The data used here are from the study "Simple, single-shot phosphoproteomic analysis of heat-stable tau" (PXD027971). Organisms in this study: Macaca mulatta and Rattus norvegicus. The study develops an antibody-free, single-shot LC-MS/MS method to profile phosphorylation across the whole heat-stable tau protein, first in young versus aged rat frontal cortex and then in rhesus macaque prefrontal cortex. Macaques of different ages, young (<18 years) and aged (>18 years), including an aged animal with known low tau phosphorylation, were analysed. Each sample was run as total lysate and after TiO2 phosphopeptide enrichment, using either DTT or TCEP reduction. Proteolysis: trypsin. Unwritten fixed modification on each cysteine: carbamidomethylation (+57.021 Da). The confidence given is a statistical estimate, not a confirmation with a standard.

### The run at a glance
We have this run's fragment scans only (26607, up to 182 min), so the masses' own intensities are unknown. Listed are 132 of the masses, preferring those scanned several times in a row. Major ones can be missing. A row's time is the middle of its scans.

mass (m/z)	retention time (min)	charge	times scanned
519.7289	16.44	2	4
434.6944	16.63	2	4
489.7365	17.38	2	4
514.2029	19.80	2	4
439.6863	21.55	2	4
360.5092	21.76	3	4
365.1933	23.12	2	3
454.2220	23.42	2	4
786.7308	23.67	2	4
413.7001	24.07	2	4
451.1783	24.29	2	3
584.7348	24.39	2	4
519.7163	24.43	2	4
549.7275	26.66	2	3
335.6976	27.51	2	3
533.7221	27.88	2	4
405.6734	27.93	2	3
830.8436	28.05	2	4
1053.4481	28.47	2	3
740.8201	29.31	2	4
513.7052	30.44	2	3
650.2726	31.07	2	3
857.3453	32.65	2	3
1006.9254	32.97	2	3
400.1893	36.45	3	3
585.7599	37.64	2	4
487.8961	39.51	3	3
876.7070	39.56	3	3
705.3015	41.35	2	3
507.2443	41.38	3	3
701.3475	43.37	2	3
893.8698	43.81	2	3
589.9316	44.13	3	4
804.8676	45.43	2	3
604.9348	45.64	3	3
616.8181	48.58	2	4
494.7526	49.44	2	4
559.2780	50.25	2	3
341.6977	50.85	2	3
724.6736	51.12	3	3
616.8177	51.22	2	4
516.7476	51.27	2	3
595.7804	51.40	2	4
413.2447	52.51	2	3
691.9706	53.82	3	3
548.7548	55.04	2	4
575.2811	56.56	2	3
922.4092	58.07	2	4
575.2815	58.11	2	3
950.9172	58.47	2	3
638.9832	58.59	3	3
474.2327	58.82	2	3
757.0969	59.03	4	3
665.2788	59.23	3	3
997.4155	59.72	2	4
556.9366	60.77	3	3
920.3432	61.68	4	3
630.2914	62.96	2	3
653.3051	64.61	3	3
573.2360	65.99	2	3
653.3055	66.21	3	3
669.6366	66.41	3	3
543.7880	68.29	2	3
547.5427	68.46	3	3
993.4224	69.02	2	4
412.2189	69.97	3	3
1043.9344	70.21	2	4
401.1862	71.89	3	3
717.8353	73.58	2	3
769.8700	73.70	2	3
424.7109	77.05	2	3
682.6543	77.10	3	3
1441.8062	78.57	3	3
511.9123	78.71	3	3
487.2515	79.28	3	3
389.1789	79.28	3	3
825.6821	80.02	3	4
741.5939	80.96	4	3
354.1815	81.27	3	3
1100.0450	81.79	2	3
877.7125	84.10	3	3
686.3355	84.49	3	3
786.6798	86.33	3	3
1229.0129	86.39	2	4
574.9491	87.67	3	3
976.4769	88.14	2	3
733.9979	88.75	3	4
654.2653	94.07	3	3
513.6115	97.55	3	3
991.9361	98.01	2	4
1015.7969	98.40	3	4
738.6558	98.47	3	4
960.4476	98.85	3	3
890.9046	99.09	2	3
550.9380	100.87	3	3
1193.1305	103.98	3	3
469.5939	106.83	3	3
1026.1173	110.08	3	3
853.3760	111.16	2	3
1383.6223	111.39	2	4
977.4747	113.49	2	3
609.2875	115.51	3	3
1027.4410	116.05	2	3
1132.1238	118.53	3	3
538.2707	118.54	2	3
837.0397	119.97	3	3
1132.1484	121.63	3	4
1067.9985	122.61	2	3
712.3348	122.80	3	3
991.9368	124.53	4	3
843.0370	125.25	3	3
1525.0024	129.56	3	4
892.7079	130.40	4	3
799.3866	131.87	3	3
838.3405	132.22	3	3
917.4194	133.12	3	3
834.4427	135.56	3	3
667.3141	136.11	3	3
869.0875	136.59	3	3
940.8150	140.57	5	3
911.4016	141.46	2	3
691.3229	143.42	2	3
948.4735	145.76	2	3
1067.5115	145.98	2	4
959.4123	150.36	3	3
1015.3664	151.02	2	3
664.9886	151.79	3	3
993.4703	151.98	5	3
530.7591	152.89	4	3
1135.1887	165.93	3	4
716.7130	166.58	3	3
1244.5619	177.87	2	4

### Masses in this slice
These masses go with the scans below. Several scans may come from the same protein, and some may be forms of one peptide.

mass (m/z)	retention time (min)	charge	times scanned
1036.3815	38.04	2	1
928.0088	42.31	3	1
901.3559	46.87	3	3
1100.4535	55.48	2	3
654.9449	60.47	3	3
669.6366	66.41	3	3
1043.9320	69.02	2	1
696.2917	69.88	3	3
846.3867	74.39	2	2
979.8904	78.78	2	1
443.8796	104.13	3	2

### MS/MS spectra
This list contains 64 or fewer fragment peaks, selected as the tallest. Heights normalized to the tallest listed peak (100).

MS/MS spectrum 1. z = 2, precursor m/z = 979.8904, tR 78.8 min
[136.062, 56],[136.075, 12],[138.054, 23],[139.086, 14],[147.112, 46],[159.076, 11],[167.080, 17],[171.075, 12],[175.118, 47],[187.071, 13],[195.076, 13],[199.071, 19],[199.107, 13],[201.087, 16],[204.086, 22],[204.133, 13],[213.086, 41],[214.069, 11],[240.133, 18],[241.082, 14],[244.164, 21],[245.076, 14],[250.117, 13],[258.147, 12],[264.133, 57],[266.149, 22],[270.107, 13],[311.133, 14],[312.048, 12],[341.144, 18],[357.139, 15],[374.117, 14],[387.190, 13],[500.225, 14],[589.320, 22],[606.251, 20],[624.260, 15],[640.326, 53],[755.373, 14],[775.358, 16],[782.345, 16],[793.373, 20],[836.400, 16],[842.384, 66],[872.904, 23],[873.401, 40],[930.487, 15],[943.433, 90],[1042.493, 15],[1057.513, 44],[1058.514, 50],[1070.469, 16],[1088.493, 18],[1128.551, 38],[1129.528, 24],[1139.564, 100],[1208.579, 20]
Peak labels: 147.112 [y_1], 640.326 [y_6], 842.384 [y_8], 943.433 [y_9], 1042.493 [y_10], 1139.564 [y_11], 159.076 [b_2], 1208.579 [y_12-H3PO4], 270.107 [b_3-H2O], 357.139 [b_4-H3PO4]
Proposed sequence: SAES(ph)PTS(ph)PVTSDTGSTFK, probability 90%; alternatively S(ph)AESPTS(ph)PVTSDTGSTFK, probability 5%

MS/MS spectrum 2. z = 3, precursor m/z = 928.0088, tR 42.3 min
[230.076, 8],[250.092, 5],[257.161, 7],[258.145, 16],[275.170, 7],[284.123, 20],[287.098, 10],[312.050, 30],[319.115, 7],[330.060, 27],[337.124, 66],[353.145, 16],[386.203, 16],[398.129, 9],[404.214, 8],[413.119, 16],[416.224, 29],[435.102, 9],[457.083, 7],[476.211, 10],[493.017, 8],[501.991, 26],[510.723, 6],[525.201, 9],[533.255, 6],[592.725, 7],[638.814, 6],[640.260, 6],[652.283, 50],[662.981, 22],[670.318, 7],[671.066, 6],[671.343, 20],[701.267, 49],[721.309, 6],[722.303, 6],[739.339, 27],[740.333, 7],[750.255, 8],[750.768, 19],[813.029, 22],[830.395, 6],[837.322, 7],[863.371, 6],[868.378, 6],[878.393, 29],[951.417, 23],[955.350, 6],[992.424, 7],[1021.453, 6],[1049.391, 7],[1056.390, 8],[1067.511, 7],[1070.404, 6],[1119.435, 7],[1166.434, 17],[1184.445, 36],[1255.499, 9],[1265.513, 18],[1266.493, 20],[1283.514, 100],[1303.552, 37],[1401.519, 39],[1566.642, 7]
Peak labels: 275.170 [y_2], 404.214 [y_3], 533.255 [y_4], 670.318 [y_5], 837.322 [y_6], 1049.391 [y_8], 525.201 [y_8++], 750.255 [y_12++], 1119.435 [y_19++], 287.098 [b_4], 955.350 [b_10], 1056.390 [b_11], 1184.445 [b_12], 592.725 [b_12++], 1283.514 [b_13], 1566.642 [b_16], 257.161 [y_2-H2O], 258.145 [y_2-NH3], 386.203 [y_3-H2O], 739.339 [y_6-H3PO4], 951.417 [y_8-H3PO4], 476.211 [y_8-H3PO4++], 1401.519 [y_12-H3PO4], 701.267 [y_12-H3PO4++], 398.129 [b_5-H2O], 1166.434 [b_12-H2O], 1265.513 [b_13-H2O], 1266.493 [b_13-NH3], 230.076 [int(GGD)], 284.123 [int(PAD)]
Proposed sequence: GGGDEESGEHTQVPADS(ph)PDS(ph)HEEQK, probability 99%

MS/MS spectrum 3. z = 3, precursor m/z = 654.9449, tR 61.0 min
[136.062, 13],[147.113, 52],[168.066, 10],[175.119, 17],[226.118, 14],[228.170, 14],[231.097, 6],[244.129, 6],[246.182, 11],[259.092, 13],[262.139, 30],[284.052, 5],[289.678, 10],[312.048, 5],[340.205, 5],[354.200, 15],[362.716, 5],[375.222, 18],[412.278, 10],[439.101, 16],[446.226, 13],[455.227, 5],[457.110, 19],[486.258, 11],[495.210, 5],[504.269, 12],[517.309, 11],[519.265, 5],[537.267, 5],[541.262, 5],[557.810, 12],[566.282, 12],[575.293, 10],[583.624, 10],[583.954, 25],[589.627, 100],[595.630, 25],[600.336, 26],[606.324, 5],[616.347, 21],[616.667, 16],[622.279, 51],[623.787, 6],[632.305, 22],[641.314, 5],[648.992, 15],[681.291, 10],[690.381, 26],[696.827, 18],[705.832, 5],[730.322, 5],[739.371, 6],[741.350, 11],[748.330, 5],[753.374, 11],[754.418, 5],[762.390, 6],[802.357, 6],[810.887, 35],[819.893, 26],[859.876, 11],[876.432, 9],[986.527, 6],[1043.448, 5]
Peak labels: 147.113 [y_1], 262.139 [y_2], 375.222 [y_3], 504.269 [y_4], 748.330 [y_6], 876.432 [y_7], 412.278 [b_3], 244.129 [y_2-H2O], 486.258 [y_4-H2O], 730.322 [y_6-H2O], 289.678 [b_5-H3PO4++], 354.200 [b_6-H3PO4++], 495.210 [b_8-H3PO4++], 623.787 [b_10-H3PO4++], 681.291 [b_11-H3PO4++], 802.357 [b_13-H3PO4++], 859.876 [b_14-H3PO4++], 622.279 [precursor-H3PO4+++]
Proposed sequence: VRRPS(ph)ES(ph)DKEDELDK, probability 99%

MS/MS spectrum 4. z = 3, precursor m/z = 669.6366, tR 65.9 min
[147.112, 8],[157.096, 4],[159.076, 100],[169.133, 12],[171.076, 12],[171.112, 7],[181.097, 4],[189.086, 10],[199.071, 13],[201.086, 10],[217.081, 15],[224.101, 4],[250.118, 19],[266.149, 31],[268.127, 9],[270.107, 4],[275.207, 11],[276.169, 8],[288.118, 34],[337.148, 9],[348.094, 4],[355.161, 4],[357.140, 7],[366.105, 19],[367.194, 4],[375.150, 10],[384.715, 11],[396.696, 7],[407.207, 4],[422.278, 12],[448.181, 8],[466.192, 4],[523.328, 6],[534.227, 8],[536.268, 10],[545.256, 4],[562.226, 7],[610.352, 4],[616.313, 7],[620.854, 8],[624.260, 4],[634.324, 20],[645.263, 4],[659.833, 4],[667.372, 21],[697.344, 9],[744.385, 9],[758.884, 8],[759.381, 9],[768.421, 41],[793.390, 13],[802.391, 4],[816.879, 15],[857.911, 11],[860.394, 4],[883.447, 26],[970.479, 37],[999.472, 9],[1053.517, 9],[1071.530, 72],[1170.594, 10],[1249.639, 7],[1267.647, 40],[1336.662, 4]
Peak labels: 147.112 [y_1], 275.207 [y_2], 422.278 [y_3], 523.328 [y_4], 610.352 [y_5], 667.372 [y_6], 768.421 [y_7], 384.715 [y_7++], 883.447 [y_8], 970.479 [y_9], 1071.530 [y_10], 536.268 [y_10++], 1170.594 [y_11], 1267.647 [y_12], 634.324 [y_12++], 816.879 [y_15++], 860.394 [y_16++], 159.076 [b_2], 288.118 [b_3], 375.150 [b_4], 1053.517 [y_10-H2O], 1249.639 [y_12-H2O], 1336.662 [y_13-H3PO4], 270.107 [b_3-H2O], 357.140 [b_4-H2O], 171.076 [int(TS-H2O)], 189.086 [int(TS)], 199.071 [int(ES-H2O)], 201.086 [int(AE)], 217.081 [int(ES)], 276.169 [int(FK)], 348.094 [int(PTS(ph)-H2O)], 366.105 [int(PTS(ph))], 562.226 [int(PTS(ph)PV)]
Proposed sequence: SAESPTS(ph)PVTSDTGSTFKK, probability 95%

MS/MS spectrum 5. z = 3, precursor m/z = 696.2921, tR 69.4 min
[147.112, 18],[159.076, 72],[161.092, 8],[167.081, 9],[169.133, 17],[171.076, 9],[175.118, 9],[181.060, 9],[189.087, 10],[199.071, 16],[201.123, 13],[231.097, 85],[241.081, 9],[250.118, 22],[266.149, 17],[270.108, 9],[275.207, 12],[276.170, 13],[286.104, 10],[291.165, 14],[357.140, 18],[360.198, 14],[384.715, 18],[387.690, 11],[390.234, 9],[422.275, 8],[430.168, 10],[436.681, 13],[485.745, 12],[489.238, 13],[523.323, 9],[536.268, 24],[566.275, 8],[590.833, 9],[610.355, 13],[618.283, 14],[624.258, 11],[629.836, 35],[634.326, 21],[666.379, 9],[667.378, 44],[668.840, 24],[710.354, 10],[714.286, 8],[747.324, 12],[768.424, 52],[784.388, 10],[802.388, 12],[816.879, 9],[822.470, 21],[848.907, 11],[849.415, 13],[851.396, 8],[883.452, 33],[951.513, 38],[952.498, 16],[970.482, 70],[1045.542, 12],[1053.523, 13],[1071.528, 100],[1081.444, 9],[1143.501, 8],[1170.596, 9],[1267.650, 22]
Relative to scan 4, the neutral mass is about 79.97 Da heavier. Shared peaks include that scan's y_8, y_9, y_10, y_10++, y_11, y_12, y_12++ and y_15++.
Peak labels: 147.112 [y_1], 275.207 [y_2], 422.275 [y_3], 523.323 [y_4], 610.355 [y_5], 667.378 [y_6], 768.424 [y_7], 384.715 [y_7++], 883.452 [y_8], 970.482 [y_9], 485.745 [y_9++], 1071.528 [y_10], 536.268 [y_10++], 1170.596 [y_11], 1267.650 [y_12], 634.326 [y_12++], 816.879 [y_15++], 159.076 [b_2], 1053.523 [y_10-H2O], 668.840 [y_13-H3PO4++], 851.396 [y_16-H3PO4++], 270.108 [b_3-H2O], 357.140 [b_4-H3PO4], 161.092 [int(TS-CO)], 171.076 [int(TS-H2O)], 189.087 [int(TS)], 201.123 [int(VT)], 276.170 [int(FK)]
Proposed sequence: SAES(ph)PTS(ph)PVTSDTGSTFKK, probability 98%

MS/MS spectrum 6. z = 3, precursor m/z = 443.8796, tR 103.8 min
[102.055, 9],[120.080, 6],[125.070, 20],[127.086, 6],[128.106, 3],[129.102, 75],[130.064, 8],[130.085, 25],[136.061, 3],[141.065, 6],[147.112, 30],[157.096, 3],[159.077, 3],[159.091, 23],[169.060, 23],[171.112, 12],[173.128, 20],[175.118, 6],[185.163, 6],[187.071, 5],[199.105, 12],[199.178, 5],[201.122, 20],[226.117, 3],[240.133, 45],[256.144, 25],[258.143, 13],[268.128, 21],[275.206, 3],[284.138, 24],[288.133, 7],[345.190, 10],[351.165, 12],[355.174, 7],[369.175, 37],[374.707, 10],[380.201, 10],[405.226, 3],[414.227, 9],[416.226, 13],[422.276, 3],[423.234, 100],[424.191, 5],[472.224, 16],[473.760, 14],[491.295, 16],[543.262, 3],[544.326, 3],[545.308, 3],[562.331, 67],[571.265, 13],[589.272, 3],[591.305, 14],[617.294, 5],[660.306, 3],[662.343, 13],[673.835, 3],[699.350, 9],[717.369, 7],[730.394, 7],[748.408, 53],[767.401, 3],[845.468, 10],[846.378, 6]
Peak labels: 147.112 [y_1], 275.206 [y_2], 422.276 [y_3], 589.272 [y_4], 660.306 [y_5], 846.378 [y_6], 472.224 [y_7++], 187.071 [b_2], 129.102 [y_1-H2O], 130.085 [y_1-NH3], 491.295 [y_4-H3PO4], 571.265 [y_4-H2O], 562.331 [y_5-H3PO4], 748.408 [y_6-H3PO4], 374.707 [y_6-H3PO4++], 845.468 [y_7-H3PO4], 423.234 [y_7-H3PO4++], 473.760 [y_8-H3PO4++], 169.060 [b_2-H2O], 268.128 [b_3-H2O], 369.175 [b_4-H2O], 102.055 [a_1], 159.077 [a_2], 258.143 [a_3], 157.096 [int(GV)], 171.112 [int(TP-CO)], 173.128 [int(VT-CO)], 199.105 [int(TP)], 201.122 [int(VT)], 256.144 [int(PW-CO)], 284.138 [int(PW)], 355.174 [int(PWA)], 120.080 [immonium F], 159.091 [immonium W]
Proposed sequence: EGVTPWAS(ph)FKK, probability 99%

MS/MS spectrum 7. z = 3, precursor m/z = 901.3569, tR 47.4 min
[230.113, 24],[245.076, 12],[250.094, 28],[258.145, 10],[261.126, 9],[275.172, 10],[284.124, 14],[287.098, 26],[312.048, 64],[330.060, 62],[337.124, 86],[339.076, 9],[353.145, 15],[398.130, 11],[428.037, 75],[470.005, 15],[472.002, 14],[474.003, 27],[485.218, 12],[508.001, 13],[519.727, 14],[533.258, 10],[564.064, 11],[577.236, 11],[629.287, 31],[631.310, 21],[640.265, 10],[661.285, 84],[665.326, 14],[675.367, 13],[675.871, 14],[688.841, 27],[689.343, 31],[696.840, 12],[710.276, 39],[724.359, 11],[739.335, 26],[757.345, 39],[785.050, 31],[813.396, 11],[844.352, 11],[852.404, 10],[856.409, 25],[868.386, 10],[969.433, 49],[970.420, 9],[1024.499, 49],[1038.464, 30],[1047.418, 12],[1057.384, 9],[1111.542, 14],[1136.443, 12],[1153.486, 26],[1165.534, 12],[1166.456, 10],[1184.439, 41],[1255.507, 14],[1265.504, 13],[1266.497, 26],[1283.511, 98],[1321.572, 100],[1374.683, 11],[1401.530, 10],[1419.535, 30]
Relative to scan 2, the neutral mass is about 79.96 Da lighter. Shared peaks include scan 2's b_4, b_12, b_13, y_2 and y_4. Moved by the same mass, divided by the ion's charge: scan 2's y_8 to 969.433, y_8++ to 485.218, y_12++ to 710.276.
Peak labels: 275.172 [y_2], 533.258 [y_4], 757.345 [y_6], 969.433 [y_8], 485.218 [y_8++], 1136.443 [y_9], 1419.535 [y_12], 710.276 [y_12++], 287.098 [b_4], 1184.439 [b_12], 1283.511 [b_13], 258.145 [y_2-NH3], 739.335 [y_6-H2O], 1038.464 [y_9-H3PO4], 519.727 [y_9-H3PO4++], 1153.486 [y_10-H3PO4], 577.236 [y_10-H3PO4++], 1321.572 [y_12-H3PO4], 1401.530 [y_12-H2O], 661.285 [y_12-H3PO4++], 398.130 [b_5-H2O], 1166.456 [b_12-H2O], 1265.504 [b_13-H2O], 1266.497 [b_13-NH3], 230.113 [int(TQ)], 245.076 [int(DE)], 284.124 [int(PAD)]
Proposed sequence: GGGDEESGEHTQVPADS(ph)PDSHEEQK, probability 90%

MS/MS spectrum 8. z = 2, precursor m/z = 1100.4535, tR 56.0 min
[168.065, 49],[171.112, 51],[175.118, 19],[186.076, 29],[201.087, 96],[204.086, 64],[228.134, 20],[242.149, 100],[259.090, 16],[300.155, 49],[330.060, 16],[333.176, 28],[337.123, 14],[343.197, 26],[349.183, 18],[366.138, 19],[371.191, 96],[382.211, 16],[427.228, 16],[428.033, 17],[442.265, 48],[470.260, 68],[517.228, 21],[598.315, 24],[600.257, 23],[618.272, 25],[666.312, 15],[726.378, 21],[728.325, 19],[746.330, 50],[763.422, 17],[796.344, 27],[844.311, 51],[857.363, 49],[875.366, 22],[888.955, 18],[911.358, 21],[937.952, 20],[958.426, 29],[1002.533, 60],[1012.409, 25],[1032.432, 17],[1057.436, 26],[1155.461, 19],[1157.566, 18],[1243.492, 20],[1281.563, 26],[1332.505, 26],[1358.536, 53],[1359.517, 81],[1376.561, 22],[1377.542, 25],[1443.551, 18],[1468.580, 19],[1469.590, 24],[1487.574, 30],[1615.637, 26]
Peak labels: 333.176 [y_3], 844.311 [y_8], 171.112 [b_2], 242.149 [b_3], 371.191 [b_4], 470.260 [b_5], 598.315 [b_6], 726.378 [b_7], 517.228 [y_5-H3PO4], 618.272 [y_6-H3PO4], 746.330 [y_8-H3PO4], 875.366 [y_9-H3PO4], 343.197 [a_4], 442.265 [a_5], 300.155 [int(AEV)]
Proposed sequence: GLAEVQQDGEAEEGATS(ph)DGEK, probability 90%; alternatively GLAEVQQDGEAEEGAT(ph)SDGEK, probability 10%

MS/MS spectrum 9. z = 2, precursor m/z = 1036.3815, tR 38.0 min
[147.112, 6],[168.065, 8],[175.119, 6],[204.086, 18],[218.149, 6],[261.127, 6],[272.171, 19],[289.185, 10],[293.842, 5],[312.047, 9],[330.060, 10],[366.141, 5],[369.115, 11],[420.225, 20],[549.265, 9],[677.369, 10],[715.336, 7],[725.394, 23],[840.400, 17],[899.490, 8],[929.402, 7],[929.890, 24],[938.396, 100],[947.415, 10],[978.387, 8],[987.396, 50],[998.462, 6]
Peak labels: 147.112 [y_1], 218.149 [y_2], 289.185 [y_3], 420.225 [y_4], 549.265 [y_5], 987.396 [precursor-H3PO4++]
Proposed sequence: DS(ph)EDVSERDS(ph)DKEMAAK, probability 35%; alternatively DS(ph)EDVS(ph)ERDSDKEMAAK, probability 30%; alternatively DSEDVS(ph)ERDS(ph)DKEMAAK, probability 25%

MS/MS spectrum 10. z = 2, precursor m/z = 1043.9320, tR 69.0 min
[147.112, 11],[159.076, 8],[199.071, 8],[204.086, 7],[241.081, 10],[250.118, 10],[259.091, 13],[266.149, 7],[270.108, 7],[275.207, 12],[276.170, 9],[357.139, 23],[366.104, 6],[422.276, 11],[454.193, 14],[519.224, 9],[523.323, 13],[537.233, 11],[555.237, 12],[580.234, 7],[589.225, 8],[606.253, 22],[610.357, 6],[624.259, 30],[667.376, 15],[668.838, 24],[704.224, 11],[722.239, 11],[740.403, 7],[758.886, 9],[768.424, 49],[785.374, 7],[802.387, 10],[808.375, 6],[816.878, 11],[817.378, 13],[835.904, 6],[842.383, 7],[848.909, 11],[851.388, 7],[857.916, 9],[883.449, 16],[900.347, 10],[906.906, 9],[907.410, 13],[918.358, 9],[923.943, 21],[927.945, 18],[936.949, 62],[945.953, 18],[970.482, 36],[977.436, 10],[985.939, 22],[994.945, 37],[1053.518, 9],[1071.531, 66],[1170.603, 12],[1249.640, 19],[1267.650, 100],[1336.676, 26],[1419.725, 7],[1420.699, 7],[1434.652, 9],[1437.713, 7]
The same neutral mass as scan 5, at another charge and at about the same time. Shared peaks include scan 5's y_6, y_7, y_8, y_9, y_10, y_11, y_12 and y_15++.
Peak labels: 147.112 [y_1], 275.207 [y_2], 422.276 [y_3], 523.323 [y_4], 610.357 [y_5], 667.376 [y_6], 768.424 [y_7], 883.449 [y_8], 970.482 [y_9], 1071.531 [y_10], 1170.603 [y_11], 1267.650 [y_12], 1434.652 [y_13], 816.878 [y_15++], 159.076 [b_2], 1053.518 [y_10-H2O], 1249.640 [y_12-H2O], 1336.676 [y_13-H3PO4], 668.838 [y_13-H3PO4++], 1437.713 [y_14-H3PO4], 851.388 [y_16-H3PO4++], 270.108 [b_3-H2O], 357.139 [b_4-H3PO4], 454.193 [b_5-H3PO4], 555.237 [b_6-H3PO4], 722.239 [b_7-H3PO4], 918.358 [b_9-H3PO4], 994.945 [precursor-H3PO4++], 276.170 [int(FK)], 366.104 [int(S(ph)PT)], 817.378 [y_15++ 13C]
Proposed sequence: SAES(ph)PTS(ph)PVTSDTGSTFKK, probability 99%

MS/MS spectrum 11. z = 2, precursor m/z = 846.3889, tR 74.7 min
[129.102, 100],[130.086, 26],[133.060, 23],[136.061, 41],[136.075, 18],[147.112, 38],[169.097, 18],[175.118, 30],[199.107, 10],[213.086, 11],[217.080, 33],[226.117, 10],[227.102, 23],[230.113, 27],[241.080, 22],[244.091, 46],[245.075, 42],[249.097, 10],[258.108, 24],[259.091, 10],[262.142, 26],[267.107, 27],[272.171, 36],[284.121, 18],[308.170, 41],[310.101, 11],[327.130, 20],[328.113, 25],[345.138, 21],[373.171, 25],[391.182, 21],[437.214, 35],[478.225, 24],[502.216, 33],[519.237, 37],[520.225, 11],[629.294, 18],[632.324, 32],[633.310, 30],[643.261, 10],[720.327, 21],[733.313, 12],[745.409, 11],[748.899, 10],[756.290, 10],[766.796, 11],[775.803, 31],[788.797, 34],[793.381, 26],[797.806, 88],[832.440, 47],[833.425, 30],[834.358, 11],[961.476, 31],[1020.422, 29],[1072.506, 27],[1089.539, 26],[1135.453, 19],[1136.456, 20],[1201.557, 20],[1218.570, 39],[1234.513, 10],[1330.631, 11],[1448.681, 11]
Peak labels: -
Proposed sequence: no peptide assigned

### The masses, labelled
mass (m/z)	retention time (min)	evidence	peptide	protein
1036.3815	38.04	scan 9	DS(ph)EDVSERDS(ph)DKEMAAK (site uncertain)	A kinase-anchoring proteins AKAP-5 and AKAP-12 calmodulin (CaM)-binding domain-containing protein (G7MQ44)
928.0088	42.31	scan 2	GGGDEESGEHTQVPADS(ph)PDS(ph)HEEQK	A kinase-anchoring proteins AKAP-5 and AKAP-12 calmodulin (CaM)-binding domain-containing protein (G7MQ44)
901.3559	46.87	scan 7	GGGDEESGEHTQVPADS(ph)PDSHEEQK	A kinase-anchoring proteins AKAP-5 and AKAP-12 calmodulin (CaM)-binding domain-containing protein (G7MQ44)
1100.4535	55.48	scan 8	GLAEVQQDGEAEEGATS(ph)DGEK (site uncertain)	A kinase-anchoring proteins AKAP-5 and AKAP-12 calmodulin (CaM)-binding domain-containing protein (G7MQ44)
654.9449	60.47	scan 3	VRRPS(ph)ES(ph)DKEDELDK	A kinase-anchoring proteins AKAP-5 and AKAP-12 calmodulin (CaM)-binding domain-containing protein (G7MQ44)
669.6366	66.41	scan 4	SAESPTS(ph)PVTSDTGSTFKK	A kinase-anchoring proteins AKAP-5 and AKAP-12 calmodulin (CaM)-binding domain-containing protein (G7MQ44)
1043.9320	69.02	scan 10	SAES(ph)PTS(ph)PVTSDTGSTFKK	A kinase-anchoring proteins AKAP-5 and AKAP-12 calmodulin (CaM)-binding domain-containing protein (G7MQ44)
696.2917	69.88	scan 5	SAES(ph)PTS(ph)PVTSDTGSTFKK	A kinase-anchoring proteins AKAP-5 and AKAP-12 calmodulin (CaM)-binding domain-containing protein (G7MQ44)
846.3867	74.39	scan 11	unknown	-
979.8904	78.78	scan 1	SAES(ph)PTS(ph)PVTSDTGSTFK (site uncertain)	A kinase-anchoring proteins AKAP-5 and AKAP-12 calmodulin (CaM)-binding domain-containing protein (G7MQ44)
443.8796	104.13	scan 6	EGVTPWAS(ph)FKK	A kinase-anchoring proteins AKAP-5 and AKAP-12 calmodulin (CaM)-binding domain-containing protein (G7MQ44)

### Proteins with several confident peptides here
- Scans 1, 2, 3, 4, 5, 6, 7, 8, 9 and 10: 7 peptides of A kinase-anchoring proteins AKAP-5 and AKAP-12 calmodulin (CaM)-binding domain-containing protein (EGK_15252, G7MQ44). These scans cover residues 57-73, 227-245, 484-508, 528-548, 551-561 and 569-583 of its 1729 residues.